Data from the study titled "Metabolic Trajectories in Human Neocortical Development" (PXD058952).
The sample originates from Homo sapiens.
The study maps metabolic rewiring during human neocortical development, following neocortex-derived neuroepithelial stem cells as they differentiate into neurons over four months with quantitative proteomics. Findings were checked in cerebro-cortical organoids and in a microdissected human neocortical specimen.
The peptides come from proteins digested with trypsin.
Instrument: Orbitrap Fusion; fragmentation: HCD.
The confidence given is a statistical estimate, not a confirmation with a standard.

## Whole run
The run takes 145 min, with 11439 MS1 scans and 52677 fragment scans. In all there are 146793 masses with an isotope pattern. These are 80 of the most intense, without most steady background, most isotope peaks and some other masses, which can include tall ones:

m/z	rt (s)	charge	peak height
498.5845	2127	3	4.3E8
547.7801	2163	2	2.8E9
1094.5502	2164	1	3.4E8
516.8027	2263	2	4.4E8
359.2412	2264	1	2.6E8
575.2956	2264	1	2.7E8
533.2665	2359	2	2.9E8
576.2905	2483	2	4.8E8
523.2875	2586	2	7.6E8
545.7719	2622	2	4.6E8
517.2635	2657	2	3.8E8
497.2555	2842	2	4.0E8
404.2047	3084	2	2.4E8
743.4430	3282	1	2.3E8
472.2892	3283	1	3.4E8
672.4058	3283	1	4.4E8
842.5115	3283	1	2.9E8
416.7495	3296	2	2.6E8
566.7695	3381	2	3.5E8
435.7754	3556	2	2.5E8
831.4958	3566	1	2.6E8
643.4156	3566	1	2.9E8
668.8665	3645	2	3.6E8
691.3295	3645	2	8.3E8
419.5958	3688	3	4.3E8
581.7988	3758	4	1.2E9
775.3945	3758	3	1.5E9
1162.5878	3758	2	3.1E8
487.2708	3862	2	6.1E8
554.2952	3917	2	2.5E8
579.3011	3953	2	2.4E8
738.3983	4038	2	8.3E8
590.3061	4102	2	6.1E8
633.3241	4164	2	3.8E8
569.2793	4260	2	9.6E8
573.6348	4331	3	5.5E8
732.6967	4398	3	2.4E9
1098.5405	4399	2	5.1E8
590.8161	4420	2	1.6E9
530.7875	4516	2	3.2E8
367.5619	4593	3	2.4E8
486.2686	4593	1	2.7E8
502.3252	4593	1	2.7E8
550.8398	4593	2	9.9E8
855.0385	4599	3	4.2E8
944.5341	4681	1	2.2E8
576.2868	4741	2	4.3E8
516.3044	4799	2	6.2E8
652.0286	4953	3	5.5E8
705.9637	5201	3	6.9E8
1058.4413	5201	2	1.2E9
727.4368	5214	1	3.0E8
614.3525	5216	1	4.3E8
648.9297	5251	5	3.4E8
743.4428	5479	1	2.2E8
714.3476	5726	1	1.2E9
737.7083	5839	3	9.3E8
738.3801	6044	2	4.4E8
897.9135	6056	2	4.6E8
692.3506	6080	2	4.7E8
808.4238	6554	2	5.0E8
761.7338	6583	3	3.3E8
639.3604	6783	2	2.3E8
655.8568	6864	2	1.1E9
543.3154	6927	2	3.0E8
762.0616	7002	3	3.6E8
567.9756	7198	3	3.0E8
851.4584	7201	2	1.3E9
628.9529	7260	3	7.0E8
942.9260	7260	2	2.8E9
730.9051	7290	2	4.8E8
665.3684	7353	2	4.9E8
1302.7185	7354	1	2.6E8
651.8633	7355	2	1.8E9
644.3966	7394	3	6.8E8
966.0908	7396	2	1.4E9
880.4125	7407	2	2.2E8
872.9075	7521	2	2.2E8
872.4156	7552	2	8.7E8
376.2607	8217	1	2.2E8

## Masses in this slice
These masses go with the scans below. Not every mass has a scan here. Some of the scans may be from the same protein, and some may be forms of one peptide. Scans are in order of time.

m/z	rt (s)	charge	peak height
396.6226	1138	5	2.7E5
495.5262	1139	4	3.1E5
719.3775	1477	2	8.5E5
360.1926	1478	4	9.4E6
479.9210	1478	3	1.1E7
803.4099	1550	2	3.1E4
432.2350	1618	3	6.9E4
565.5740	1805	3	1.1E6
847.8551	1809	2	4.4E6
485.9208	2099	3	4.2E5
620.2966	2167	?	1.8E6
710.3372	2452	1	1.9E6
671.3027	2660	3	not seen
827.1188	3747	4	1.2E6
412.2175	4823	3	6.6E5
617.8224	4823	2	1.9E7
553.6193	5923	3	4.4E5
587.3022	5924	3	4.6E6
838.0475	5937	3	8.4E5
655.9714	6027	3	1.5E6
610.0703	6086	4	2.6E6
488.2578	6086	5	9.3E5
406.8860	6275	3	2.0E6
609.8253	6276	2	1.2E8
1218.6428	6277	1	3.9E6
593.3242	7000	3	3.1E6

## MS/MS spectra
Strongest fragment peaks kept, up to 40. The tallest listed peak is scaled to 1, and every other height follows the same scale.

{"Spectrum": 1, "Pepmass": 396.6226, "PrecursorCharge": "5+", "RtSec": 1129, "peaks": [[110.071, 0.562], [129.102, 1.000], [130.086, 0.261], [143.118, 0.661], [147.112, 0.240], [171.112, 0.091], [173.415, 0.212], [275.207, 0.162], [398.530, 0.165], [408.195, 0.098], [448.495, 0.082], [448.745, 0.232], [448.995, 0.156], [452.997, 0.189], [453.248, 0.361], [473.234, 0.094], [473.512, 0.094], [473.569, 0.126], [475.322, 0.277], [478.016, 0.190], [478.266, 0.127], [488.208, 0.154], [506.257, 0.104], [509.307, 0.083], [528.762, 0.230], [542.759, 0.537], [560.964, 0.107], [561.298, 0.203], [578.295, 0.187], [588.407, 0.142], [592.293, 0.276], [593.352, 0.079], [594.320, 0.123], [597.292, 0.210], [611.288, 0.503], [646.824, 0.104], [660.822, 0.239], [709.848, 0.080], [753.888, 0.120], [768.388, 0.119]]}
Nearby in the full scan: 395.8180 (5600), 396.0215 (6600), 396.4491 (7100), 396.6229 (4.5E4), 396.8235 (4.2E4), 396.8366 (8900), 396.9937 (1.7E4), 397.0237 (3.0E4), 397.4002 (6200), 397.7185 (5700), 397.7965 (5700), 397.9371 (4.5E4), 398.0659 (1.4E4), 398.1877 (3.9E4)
Fragment matches: {"147.112": "y1 +K", "275.207": "y2 +K", "475.322": "y4 +TV", "588.407": "y5 +L", "171.112": "b2 +AV", "592.293": "b11++", "129.102": "y1-H2O", "130.086": "y1-NH3", "143.118": "a2", "488.208": "internal-SRED", "110.071": "immonium H"}
Leading candidate: AVSREDSQRPGAHLTVKK (0.90)
Source protein: Heterogeneous nuclear ribonucleoprotein A1 (HNRNPA1, P09651) (or a close relative)

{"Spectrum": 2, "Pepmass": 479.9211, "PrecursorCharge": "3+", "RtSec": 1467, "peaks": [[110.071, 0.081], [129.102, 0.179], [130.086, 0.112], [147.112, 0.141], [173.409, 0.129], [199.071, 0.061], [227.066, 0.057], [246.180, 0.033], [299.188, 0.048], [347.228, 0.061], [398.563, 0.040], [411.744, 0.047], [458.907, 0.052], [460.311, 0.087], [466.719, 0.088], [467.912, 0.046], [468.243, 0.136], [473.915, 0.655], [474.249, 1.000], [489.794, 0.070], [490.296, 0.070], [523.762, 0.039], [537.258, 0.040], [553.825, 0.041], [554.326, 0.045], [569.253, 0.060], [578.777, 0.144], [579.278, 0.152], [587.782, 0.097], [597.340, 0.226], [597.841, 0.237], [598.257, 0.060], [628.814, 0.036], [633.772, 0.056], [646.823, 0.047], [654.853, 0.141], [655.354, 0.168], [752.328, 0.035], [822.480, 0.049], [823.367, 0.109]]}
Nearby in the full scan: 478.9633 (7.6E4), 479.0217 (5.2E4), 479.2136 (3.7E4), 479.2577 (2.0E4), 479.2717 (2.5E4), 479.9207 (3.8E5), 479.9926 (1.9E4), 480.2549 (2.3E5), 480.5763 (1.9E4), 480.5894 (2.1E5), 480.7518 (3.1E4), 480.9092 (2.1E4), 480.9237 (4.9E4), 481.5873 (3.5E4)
Fragment matches: {"147.112": "y1 +K", "246.180": "y2 +V", "347.228": "y3 +T", "460.311": "y4 +L", "299.188": "y5++ +H", "822.480": "y8 +PGA", "411.744": "y8++", "489.794": "y9++ +R", "553.825": "y10++ +Q", "597.340": "y11++ +S", "398.563": "y11+++", "654.853": "y12++ +D", "129.102": "y1-H2O", "130.086": "y1-NH3", "227.066": "b2-H2O", "598.257": "b5-H2O", "752.328": "b7-H2O", "823.367": "b8-H2O", "537.258": "b10-H2O++", "587.782": "b11-H2O++", "473.915": "prec-H2O+++", "110.071": "immonium H", "474.249": "prec-H2O+++ 13C", "490.296": "y9++ 13C", "554.326": "y10++ 13C", "597.841": "y11++ 13C", "655.354": "y12++ 13C"}
Leading candidate: EDSQRPGAHLTVK (0.99)
Source protein: Heterogeneous nuclear ribonucleoprotein A1 (HNRNPA1, P09651) (or a close relative)

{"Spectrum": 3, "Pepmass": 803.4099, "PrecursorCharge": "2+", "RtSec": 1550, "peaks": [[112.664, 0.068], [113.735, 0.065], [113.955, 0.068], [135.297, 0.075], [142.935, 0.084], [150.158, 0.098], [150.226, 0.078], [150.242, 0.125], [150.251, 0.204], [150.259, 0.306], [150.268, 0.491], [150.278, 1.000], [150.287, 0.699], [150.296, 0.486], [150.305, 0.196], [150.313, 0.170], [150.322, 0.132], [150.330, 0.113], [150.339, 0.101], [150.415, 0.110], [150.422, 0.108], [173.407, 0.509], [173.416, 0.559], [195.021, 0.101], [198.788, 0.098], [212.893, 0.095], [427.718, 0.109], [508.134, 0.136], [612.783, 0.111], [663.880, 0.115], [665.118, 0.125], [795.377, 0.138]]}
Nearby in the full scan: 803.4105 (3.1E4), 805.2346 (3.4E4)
Fragment matches: {"795.377": "y7"}
Leading candidate: EIMPRALVASM[Oxidation]ESR (0.50) or EIM[Oxidation]PRALVASMESR (0.05)
Source protein: Isoform 2 of Hematopoietic lineage cell-specific protein (HCLS1, P14317-2), if the peptide is right

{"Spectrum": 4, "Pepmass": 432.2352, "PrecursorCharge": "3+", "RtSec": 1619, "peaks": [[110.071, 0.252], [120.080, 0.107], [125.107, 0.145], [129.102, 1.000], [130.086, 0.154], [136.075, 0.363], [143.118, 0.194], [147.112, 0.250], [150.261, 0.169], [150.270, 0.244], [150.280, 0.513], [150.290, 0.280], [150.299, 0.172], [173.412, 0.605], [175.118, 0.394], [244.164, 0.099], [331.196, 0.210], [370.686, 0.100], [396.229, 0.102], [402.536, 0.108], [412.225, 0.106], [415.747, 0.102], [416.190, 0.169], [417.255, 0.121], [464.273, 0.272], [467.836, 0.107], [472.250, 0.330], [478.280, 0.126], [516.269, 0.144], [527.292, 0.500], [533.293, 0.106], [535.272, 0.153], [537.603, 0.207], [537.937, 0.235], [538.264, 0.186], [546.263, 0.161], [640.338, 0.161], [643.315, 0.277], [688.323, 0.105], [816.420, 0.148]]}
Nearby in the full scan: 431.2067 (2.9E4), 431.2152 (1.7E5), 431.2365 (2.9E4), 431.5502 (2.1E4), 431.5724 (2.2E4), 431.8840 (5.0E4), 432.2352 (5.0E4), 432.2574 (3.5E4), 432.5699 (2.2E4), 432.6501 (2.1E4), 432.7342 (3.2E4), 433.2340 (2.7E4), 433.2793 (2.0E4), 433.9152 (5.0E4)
Fragment matches: {"175.118": "y1 +R", "527.292": "y5", "412.225": "y8++ +PAQ", "472.250": "b4", "640.338": "b6 +PA"}
Leading candidate: RTDVPAQPGPTR (0.70)
Source protein: Tripartite motif-containing protein 46 (TRIM46, Q7Z4K8), if the peptide is right

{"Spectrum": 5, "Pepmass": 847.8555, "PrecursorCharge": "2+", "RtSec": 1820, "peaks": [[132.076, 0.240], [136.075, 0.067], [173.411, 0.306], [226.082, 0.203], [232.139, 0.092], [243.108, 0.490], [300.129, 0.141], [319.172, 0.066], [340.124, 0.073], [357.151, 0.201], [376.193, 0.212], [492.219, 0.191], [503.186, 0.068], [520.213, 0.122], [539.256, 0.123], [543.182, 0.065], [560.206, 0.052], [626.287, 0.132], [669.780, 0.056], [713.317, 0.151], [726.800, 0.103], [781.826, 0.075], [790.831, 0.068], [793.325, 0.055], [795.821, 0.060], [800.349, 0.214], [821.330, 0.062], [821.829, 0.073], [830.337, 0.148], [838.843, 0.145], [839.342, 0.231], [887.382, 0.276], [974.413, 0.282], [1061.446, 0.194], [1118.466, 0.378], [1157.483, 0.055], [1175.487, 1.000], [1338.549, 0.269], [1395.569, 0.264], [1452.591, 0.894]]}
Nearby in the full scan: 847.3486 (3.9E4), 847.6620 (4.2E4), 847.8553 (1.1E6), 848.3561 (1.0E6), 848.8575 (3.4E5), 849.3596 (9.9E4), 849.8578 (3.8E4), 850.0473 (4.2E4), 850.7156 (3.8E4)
Fragment matches: {"232.139": "y2 +GR", "319.172": "y3 +S", "376.193": "y4 +G", "539.256": "y5 +Y", "626.287": "y6 +S", "713.317": "y7 +S", "800.349": "y8 +S", "887.382": "y9 +S", "974.413": "y10 +S", "1061.446": "y11 +S", "1118.466": "y12 +G", "1175.487": "y13 +G", "1338.549": "y14 +Y", "669.780": "y14++", "1395.569": "y15 +G", "1452.591": "y16 +G", "726.800": "y16++", "790.831": "y17++ +Q", "243.108": "b2 +NQ", "300.129": "b3 +G", "357.151": "b4 +G", "520.213": "b5 +Y", "1157.483": "y13-H2O", "781.826": "y17-H2O++", "226.082": "b2-NH3", "340.124": "b4-NH3", "503.186": "b5-NH3", "560.206": "b6-NH3", "492.219": "a5", "838.843": "prec-H2O++", "839.342": "prec-NH3++", "136.075": "immonium Y"}
Leading candidate: NQGGYGGSSSSSSYGSGR (0.99)
Source protein: Heterogeneous nuclear ribonucleoprotein A1 (HNRNPA1, P09651) (or a close relative)

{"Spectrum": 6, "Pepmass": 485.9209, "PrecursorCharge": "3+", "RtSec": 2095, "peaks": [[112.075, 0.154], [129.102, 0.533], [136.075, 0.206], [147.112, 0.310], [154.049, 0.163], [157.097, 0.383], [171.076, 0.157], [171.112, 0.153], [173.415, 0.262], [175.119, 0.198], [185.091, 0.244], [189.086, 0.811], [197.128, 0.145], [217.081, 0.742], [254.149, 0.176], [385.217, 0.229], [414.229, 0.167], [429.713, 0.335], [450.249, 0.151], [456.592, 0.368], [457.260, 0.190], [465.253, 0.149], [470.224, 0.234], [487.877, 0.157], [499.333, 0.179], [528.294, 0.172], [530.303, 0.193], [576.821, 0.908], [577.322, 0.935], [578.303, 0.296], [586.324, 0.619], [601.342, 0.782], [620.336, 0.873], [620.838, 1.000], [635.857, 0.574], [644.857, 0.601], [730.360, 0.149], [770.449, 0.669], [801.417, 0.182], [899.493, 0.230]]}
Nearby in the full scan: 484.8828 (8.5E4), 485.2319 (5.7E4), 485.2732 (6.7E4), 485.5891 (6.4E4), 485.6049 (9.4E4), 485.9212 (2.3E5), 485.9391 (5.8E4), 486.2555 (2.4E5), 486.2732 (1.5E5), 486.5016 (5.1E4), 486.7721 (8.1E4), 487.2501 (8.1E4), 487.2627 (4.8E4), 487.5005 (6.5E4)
Fragment matches: {"147.112": "y1 +K", "770.449": "y6", "899.493": "y7 +E", "450.249": "y7++", "528.294": "y8++ +K[Formyl]", "576.821": "y9++ +P", "620.336": "y10++ +S", "217.081": "b2 +SE", "129.102": "y1-H2O", "189.086": "a2", "470.224": "internal-ESPK[Formyl]", "577.322": "y9++ 13C", "620.838": "y10++ 13C"}
Leading candidate: SESPK[Formyl]EPEQLRK (0.90)
Source protein: Heterogeneous nuclear ribonucleoprotein A1 (HNRNPA1, P09651) (or a close relative)

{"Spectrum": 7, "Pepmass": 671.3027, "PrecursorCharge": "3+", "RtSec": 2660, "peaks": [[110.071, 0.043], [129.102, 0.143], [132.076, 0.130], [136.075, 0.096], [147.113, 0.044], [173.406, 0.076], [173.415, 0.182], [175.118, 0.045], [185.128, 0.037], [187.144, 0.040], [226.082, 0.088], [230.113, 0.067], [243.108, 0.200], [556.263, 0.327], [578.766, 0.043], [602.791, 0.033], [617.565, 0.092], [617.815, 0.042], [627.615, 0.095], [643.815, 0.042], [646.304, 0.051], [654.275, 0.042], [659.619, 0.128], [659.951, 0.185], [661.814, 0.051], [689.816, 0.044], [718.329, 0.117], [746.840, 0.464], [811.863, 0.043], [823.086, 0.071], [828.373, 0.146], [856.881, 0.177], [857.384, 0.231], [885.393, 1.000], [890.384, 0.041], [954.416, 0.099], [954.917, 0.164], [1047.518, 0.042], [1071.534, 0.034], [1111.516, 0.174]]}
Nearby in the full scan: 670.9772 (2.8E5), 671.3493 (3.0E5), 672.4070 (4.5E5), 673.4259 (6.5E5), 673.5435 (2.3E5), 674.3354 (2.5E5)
Fragment matches: {"602.791": "y11++", "646.304": "y12++ +S", "689.816": "y13++ +S", "718.329": "y14++ +G", "746.840": "y15++ +G", "828.373": "y16++ +Y", "856.881": "y17++ +G", "885.393": "y18++ +G", "243.108": "b2 +NQ", "226.082": "b2-NH3", "136.075": "immonium Y", "857.384": "y17++ 13C"}
Leading candidate: NQGGYGGSSSSSSYGSGR[Methyl]RF (0.20) or NQGGYGGSSSSSSYGSGRR[Methyl]F (0.20)
Source protein: Heterogeneous nuclear ribonucleoprotein A1 (HNRNPA1, P09651) (or a close relative), if the peptide is right

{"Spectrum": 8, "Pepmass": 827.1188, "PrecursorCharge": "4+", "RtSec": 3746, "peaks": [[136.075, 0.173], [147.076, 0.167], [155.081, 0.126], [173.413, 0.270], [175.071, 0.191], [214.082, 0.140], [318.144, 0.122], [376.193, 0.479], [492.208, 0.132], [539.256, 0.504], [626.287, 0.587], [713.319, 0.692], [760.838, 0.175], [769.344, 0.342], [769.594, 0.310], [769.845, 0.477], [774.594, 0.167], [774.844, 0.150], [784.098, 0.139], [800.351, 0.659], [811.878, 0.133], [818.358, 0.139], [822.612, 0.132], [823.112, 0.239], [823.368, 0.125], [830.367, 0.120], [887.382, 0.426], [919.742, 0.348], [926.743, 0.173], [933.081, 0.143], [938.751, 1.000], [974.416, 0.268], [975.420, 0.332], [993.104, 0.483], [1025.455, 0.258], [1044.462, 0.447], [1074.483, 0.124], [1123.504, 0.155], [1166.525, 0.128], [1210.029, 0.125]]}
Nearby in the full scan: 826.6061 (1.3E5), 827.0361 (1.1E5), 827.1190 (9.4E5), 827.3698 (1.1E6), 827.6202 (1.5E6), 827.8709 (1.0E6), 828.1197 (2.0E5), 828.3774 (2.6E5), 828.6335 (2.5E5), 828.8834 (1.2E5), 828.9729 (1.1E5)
Relative to scan 5, this peptide measures about 1610.75 Da heavier. Recurring here: scan 5's y4, y5, y6, y7, y8, y9 and y10.
Fragment matches: {"376.193": "y4", "539.256": "y5 +Y", "626.287": "y6 +S", "713.319": "y7 +S", "800.351": "y8 +S", "887.382": "y9 +S", "974.416": "y10 +S", "1074.483": "y22++", "919.742": "y28+++", "938.751": "y29+++ +G", "993.104": "y30+++ +Y", "769.344": "y31++++ +P", "175.071": "b2 +SS", "492.208": "b5 +GPY", "1166.525": "b24++", "1210.029": "b25++ +S", "214.082": "b3-H2O", "147.076": "a2", "822.612": "prec-H2O++++", "155.081": "internal-GP", "318.144": "internal-GPY", "136.075": "immonium Y", "769.594": "y31++++ 13C", "769.845": "y31++++ 13C2"}
Leading candidate: SSGPYGGGGQYFAKPRN[Deamidated]QGGYGGSSSSSSYGSGR (0.70) or SSGPYGGGGQYFAKPRNQ[Deamidated]GGYGGSSSSSSYGSGR (0.10) or SSGPYGGGGQYFAKPR[Deamidated]NQGGYGGSSSSSSYGSGR (0.05)
Source protein: Heterogeneous nuclear ribonucleoprotein A1 (HNRNPA1, P09651)

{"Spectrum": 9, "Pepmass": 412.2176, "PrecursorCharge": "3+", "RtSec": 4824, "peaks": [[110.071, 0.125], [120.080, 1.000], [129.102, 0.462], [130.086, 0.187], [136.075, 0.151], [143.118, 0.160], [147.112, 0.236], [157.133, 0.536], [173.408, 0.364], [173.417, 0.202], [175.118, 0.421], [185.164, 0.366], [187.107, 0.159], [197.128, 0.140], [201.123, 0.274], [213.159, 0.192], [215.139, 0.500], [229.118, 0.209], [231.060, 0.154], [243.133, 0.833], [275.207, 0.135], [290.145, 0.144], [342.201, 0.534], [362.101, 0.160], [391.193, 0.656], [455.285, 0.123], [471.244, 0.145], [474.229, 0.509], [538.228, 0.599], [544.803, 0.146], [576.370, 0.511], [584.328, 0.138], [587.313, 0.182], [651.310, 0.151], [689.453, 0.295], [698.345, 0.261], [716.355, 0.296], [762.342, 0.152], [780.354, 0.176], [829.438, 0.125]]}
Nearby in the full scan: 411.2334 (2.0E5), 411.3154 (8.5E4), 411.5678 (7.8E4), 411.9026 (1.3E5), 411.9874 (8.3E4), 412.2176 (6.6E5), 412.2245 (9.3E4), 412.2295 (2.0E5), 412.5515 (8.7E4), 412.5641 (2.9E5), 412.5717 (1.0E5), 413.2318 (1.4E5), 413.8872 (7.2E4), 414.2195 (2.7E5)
Fragment matches: {"175.118": "y1 +R", "290.145": "y2 +D", "391.193": "y3 +T", "538.228": "y4 +M[Oxidation]", "651.310": "y5 +I", "780.354": "y6 +E", "243.133": "b2 +IE", "342.201": "b3 +V", "455.285": "b4 +I", "584.328": "b5 +E", "474.229": "y4-CH4SO", "587.313": "y5-CH4SO", "716.355": "y6-CH4SO", "762.342": "y6-H2O", "829.438": "y7-CH4SO", "215.139": "a2", "471.244": "internal-EVIE"}
Leading candidate: IEVIEIM[Oxidation]TDR (0.99)
Source protein: Heterogeneous nuclear ribonucleoprotein A1 (HNRNPA1, P09651) (or a close relative)

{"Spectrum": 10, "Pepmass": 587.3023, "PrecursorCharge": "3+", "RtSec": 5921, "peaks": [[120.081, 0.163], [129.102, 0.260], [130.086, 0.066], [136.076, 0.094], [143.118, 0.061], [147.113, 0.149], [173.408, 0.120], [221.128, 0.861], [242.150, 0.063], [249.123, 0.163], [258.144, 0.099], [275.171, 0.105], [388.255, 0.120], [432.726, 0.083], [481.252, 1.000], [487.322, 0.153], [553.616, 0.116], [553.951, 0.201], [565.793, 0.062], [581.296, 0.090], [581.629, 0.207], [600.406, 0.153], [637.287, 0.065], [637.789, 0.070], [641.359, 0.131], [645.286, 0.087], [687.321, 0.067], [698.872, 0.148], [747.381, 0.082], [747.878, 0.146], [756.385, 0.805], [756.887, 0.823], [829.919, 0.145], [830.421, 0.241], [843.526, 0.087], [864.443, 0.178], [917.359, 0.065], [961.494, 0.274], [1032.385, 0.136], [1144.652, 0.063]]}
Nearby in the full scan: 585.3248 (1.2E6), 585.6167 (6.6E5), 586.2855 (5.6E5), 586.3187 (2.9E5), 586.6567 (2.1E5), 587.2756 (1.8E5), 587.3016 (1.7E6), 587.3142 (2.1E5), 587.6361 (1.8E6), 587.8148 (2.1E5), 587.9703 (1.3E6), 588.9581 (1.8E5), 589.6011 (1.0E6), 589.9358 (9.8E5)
Fragment matches: {"147.113": "y1 +K", "275.171": "y2 +Q", "388.255": "y3 +I", "487.322": "y4 +V", "600.406": "y5 +I", "843.526": "y7 +DK", "1144.652": "y10 +DSV", "641.359": "y11++ +H", "698.872": "y12++ +D", "756.385": "y13++ +D", "829.919": "y14++ +F", "553.616": "y14+++", "249.123": "b2 +TF", "917.359": "b8", "1032.385": "b9 +D", "637.287": "b11++ +KI", "129.102": "y1-H2O", "130.086": "y1-NH3", "258.144": "y2-NH3", "747.381": "y13-H2O++", "747.878": "y13-NH3++", "221.128": "a2", "581.296": "prec-H2O+++", "242.150": "internal-IQ", "120.081": "immonium F", "553.951": "y14+++ 13C", "637.789": "b11++ 13C", "756.887": "y13++ 13C", "830.421": "y14++ 13C"}
Leading candidate: TFDDHDSVDKIVIQK (0.99)
Source protein: Heterogeneous nuclear ribonucleoprotein A1 (HNRNPA1, P09651) (or a close relative)

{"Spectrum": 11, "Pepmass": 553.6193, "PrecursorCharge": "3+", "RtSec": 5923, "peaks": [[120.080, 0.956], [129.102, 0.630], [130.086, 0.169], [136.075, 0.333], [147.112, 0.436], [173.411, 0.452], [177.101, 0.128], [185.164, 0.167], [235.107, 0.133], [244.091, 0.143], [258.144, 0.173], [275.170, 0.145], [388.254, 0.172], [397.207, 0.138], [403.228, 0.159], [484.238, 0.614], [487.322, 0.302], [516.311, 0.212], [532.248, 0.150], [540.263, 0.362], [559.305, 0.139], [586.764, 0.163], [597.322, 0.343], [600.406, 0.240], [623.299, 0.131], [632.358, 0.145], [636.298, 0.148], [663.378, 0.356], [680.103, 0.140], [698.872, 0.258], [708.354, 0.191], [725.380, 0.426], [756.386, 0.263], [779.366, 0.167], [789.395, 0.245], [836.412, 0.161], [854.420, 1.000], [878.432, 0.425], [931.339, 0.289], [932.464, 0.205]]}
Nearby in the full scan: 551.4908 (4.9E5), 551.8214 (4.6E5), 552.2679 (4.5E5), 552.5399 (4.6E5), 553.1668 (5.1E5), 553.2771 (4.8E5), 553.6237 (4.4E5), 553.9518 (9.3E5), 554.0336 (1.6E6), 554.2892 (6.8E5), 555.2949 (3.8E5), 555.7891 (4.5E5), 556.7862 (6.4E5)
Against scan 10, this peptide measures about 101.05 Da lighter. Shared peaks include scan 10's y1, y2, y3, y4, y5, y12++ and y13++. Shifted by that mass, divided by the ion's charge: scan 10's b9 to 931.339 (b8 here), b11++ to 586.764 (b10++ here).
Fragment matches: {"147.112": "y1 +K", "275.170": "y2 +Q", "388.254": "y3 +I", "487.322": "y4 +V", "600.406": "y5 +I", "698.872": "y12++", "756.386": "y13++ +D", "931.339": "b8", "586.764": "b10++ +KI", "636.298": "b11++ +V", "129.102": "y1-H2O", "130.086": "y1-NH3", "258.144": "y2-NH3", "632.358": "y11-H2O++", "235.107": "a2", "120.080": "immonium F"}
Leading candidate: FDDHDSVDKIVIQK (0.99)
Source protein: Heterogeneous nuclear ribonucleoprotein A1 (HNRNPA1, P09651) (or a close relative)

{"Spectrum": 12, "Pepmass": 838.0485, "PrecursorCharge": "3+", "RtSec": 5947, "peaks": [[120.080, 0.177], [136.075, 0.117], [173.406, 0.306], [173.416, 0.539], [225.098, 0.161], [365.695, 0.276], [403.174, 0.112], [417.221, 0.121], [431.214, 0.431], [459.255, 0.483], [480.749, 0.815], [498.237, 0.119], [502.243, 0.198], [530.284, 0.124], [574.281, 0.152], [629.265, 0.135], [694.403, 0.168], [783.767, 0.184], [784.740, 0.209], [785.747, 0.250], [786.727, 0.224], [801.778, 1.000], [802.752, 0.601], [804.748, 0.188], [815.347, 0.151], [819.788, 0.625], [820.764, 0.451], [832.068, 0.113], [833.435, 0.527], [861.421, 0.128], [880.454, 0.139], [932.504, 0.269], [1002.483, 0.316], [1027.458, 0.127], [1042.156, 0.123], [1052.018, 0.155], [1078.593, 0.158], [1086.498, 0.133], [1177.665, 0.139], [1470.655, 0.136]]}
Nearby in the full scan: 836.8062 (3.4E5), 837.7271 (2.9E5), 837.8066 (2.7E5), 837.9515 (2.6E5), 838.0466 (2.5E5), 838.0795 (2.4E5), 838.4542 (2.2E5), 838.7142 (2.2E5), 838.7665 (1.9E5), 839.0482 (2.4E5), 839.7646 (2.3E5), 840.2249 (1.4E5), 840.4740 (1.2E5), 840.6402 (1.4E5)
Fragment matches: {"459.255": "y4", "574.281": "y5 +D", "365.695": "y6++ +R", "861.421": "y7 +M", "431.214": "y7++", "480.749": "y8++ +V", "530.284": "y9++ +V", "225.098": "b2 +SH", "629.265": "b5 +FEQ", "815.347": "b6 +W", "1086.498": "b9 +GTL", "403.174": "internal-MRD", "502.243": "internal-VMRD", "120.080": "immonium F"}
Leading candidate: SHFEQWGTLTDC[Trioxidation]VVMRDPNTK (0.85)
Source protein: Heterogeneous nuclear ribonucleoprotein A1 (HNRNPA1, P09651) (or a close relative)

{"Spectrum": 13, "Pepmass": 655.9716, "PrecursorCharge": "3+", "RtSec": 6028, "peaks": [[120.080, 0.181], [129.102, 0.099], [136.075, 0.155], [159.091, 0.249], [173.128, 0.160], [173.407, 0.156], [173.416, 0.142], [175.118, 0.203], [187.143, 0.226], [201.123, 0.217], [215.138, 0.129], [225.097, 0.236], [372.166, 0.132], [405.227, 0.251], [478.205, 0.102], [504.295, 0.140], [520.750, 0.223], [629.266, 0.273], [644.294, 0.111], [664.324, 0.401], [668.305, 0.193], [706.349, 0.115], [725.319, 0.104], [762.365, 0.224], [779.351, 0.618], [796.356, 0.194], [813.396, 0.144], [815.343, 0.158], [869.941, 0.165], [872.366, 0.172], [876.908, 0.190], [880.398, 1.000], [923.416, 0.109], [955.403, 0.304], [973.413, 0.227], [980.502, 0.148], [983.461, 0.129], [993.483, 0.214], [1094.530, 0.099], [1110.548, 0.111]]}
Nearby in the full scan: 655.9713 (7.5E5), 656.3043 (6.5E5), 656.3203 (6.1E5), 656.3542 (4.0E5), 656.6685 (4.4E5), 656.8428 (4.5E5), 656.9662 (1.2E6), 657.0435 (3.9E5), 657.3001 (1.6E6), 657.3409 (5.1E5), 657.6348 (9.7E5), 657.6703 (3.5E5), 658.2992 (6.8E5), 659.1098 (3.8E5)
Against scan 12, this peptide measures about 546.23 Da lighter. Shared peaks include scan 12's b2, b5 and b6.
Fragment matches: {"175.118": "y1 +R", "405.227": "y3 +VM", "504.295": "y4 +V", "664.324": "y5 +C[Carbamidomethyl]", "779.351": "y6 +D", "880.398": "y7 +T", "993.483": "y8 +L", "1094.530": "y9 +T", "225.097": "b2 +SH", "372.166": "b3 +F", "629.266": "b5 +EQ", "815.343": "b6 +W", "872.366": "b7 +G", "973.413": "b8 +T", "955.403": "b8-H2O", "478.205": "b8-H2O++", "187.143": "internal-TL-CO", "215.138": "internal-TL", "120.080": "immonium F", "159.091": "immonium W"}
Leading candidate: SHFEQWGTLTDC[Carbamidomethyl]VVMR (0.99)
Source protein: Heterogeneous nuclear ribonucleoprotein A1 (HNRNPA1, P09651) (or a close relative)

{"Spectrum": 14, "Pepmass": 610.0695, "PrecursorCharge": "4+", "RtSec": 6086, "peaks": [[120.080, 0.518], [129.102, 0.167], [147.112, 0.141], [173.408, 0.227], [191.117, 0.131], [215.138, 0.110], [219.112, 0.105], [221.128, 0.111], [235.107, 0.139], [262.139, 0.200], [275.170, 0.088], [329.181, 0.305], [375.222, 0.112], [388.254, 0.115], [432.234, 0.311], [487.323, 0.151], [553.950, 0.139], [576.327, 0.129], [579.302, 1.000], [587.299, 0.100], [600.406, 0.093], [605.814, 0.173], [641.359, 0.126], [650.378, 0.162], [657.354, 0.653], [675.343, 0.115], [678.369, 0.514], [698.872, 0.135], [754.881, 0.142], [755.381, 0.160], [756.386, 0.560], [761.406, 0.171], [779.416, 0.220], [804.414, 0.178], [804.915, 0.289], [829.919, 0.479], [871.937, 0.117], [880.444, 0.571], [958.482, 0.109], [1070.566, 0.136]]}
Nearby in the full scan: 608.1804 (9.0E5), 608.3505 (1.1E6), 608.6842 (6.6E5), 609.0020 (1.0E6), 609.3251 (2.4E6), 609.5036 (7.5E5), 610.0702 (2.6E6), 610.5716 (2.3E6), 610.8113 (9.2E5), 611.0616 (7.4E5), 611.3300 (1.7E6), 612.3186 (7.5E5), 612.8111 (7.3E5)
Compared with scan 10, the neutral mass is about 677.36 Da heavier. The peaks in common include scan 10's y2, y3, y4, y5, y11++, y12++, y13++ and y14++.
Fragment matches: {"147.112": "y1 +K", "275.170": "y2 +Q", "388.254": "y3 +I", "487.323": "y4 +V", "600.406": "y5 +I", "641.359": "y11++", "698.872": "y12++ +D", "756.386": "y13++ +D", "829.919": "y14++ +F", "880.444": "y15++ +T", "587.299": "y15+++", "432.234": "b4", "579.302": "b5 +F", "678.369": "b6 +V", "779.416": "b7 +T", "129.102": "y1-H2O", "871.937": "y15-NH3++", "761.406": "b7-H2O", "650.378": "a6", "605.814": "prec-NH3++++", "191.117": "internal-FA-CO", "219.112": "internal-FA", "120.080": "immonium F"}
Leading candidate: RGFAFVTFDDHDSVDKIVIQK (0.99)
Source protein: Heterogeneous nuclear ribonucleoprotein A1 (HNRNPA1, P09651) (or a close relative)

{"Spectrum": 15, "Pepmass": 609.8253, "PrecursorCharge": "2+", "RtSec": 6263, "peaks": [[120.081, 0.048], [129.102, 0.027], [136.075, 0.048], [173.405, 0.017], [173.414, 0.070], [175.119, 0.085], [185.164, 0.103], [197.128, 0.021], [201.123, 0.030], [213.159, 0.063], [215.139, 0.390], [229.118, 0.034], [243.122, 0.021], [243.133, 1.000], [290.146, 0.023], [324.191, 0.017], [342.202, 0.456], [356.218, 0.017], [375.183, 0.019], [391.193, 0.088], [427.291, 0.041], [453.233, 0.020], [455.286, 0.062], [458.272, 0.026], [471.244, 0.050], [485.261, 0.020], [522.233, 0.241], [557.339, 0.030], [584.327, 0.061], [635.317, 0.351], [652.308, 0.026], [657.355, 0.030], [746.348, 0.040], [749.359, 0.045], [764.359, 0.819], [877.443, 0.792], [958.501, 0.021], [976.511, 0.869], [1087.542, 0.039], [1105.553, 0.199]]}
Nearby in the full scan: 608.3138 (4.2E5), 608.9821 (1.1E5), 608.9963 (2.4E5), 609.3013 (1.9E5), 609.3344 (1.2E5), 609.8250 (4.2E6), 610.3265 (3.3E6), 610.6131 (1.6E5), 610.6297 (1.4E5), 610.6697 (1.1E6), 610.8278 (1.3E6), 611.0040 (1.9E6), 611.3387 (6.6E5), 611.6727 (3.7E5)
Relative to scan 9, the neutral mass is about 15.99 Da lighter. Shared peaks include scan 9's b2, b3, b4, b5, y1, y2 and y3. Moved by the same mass: scan 9's y4 to 522.233, y5 to 635.317, y6 to 764.359.
Fragment matches: {"175.119": "y1 +R", "290.146": "y2 +D", "391.193": "y3 +T", "522.233": "y4 +M", "635.317": "y5 +I", "764.359": "y6 +E", "877.443": "y7 +I", "976.511": "y8 +V", "1105.553": "y9 +E", "243.133": "b2 +IE", "342.202": "b3 +V", "455.286": "b4 +I", "584.327": "b5 +E", "746.348": "y6-H2O", "958.501": "y8-H2O", "1087.542": "y9-H2O", "324.191": "b3-H2O", "215.139": "a2", "427.291": "a4", "185.164": "internal-VI-CO", "201.123": "internal-EV-CO", "213.159": "internal-VI", "229.118": "internal-EV", "356.218": "internal-IEI", "471.244": "internal-EVIE"}
Leading candidate: IEVIEIMTDR (0.99)
Source protein: Heterogeneous nuclear ribonucleoprotein A1 (HNRNPA1, P09651) (or a close relative)

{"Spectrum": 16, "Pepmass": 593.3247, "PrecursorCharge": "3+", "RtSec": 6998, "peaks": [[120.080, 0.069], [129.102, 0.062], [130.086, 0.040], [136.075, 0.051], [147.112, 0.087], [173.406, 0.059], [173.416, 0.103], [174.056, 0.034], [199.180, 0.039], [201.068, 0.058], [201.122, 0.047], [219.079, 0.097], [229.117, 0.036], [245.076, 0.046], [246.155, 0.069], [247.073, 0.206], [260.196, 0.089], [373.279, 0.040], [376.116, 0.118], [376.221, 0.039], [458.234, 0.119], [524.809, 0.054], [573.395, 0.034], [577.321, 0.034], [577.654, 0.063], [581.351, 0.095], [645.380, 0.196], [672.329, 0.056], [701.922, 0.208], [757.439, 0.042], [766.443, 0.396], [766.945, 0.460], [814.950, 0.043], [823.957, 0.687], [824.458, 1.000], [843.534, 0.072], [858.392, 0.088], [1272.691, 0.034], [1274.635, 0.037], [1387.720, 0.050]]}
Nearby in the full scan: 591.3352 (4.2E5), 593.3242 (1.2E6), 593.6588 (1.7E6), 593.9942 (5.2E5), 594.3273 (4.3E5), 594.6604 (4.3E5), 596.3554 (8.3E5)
Fragment matches: {"147.112": "y1 +K", "260.196": "y2 +L", "373.279": "y3 +L", "573.395": "y5 +TV", "524.809": "y9++", "581.351": "y10++ +L", "645.380": "y11++ +Q", "701.922": "y12++ +L", "766.443": "y13++ +E", "823.957": "y14++ +D", "247.073": "b2 +MD", "376.116": "b3 +E", "129.102": "y1-H2O", "130.086": "y1-NH3", "757.439": "y13-H2O++", "814.950": "y14-H2O++", "219.079": "a2", "201.122": "internal-TV", "245.076": "internal-DE", "120.080": "immonium F", "766.945": "y13++ 13C", "824.458": "y14++ 13C"}
Leading candidate: MDELQLFRGDTVLLK (0.99)
Source protein: Transitional endoplasmic reticulum ATPase (VCP, P55072)

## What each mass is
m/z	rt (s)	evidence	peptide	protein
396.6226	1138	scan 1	AVSREDSQRPGAHLTVKK	HNRNPA1 (or a close relative)
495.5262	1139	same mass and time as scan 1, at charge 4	AVSREDSQRPGAHLTVKK	HNRNPA1 (or a close relative)
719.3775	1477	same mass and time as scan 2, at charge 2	EDSQRPGAHLTVK	HNRNPA1 (or a close relative)
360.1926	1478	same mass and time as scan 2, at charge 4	EDSQRPGAHLTVK	HNRNPA1 (or a close relative)
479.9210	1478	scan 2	EDSQRPGAHLTVK	HNRNPA1 (or a close relative)
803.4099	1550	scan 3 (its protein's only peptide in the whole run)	EIMPRALVASM[Oxidation]ESR (uncertain)	HCLS1, if the peptide is right (rests on one peptide)
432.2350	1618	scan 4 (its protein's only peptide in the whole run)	RTDVPAQPGPTR (uncertain)	TRIM46, if the peptide is right (rests on one peptide)
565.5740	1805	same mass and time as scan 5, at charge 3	NQGGYGGSSSSSSYGSGR	HNRNPA1 (or a close relative)
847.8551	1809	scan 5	NQGGYGGSSSSSSYGSGR	HNRNPA1 (or a close relative)
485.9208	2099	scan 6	SESPK[Formyl]EPEQLRK	HNRNPA1 (or a close relative)
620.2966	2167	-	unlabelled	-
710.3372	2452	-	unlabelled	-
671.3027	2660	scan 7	NQGGYGGSSSSSSYGSGR[Methyl]RF (only a guess)	HNRNPA1 (or a close relative), if the peptide is right
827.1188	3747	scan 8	SSGPYGGGGQYFAKPRN[Deamidated]QGGYGGSSSSSSYGSGR (site uncertain)	HNRNPA1
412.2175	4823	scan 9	IEVIEIM[Oxidation]TDR	HNRNPA1 (or a close relative)
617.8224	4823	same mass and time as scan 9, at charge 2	IEVIEIM[Oxidation]TDR	HNRNPA1 (or a close relative)
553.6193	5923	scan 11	FDDHDSVDKIVIQK	HNRNPA1 (or a close relative)
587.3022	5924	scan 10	TFDDHDSVDKIVIQK	HNRNPA1 (or a close relative)
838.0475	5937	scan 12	SHFEQWGTLTDC[Trioxidation]VVMRDPNTK	HNRNPA1 (or a close relative)
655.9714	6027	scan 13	SHFEQWGTLTDC[Carbamidomethyl]VVMR	HNRNPA1 (or a close relative)
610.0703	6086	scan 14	RGFAFVTFDDHDSVDKIVIQK	HNRNPA1 (or a close relative)
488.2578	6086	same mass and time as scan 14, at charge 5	RGFAFVTFDDHDSVDKIVIQK	HNRNPA1 (or a close relative)
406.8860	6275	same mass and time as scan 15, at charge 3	IEVIEIMTDR	HNRNPA1 (or a close relative)
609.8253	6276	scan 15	IEVIEIMTDR	HNRNPA1 (or a close relative)
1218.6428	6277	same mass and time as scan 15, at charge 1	IEVIEIMTDR	HNRNPA1 (or a close relative)
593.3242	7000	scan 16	MDELQLFRGDTVLLK	VCP

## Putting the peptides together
- Scans 1, 2, 5, 6, 8, 9, 10, 11, 12, 13, 14 and 15: 11 peptides of Heterogeneous nuclear ribonucleoprotein A1 (HNRNPA1, P09651). These scans cover residues 4-15, 32-52, 89-106, 131-140, 146-166 and 337-370 of its 372 residues. 10 of the peptides could also come from a close relative. Scan 7 may belong here too.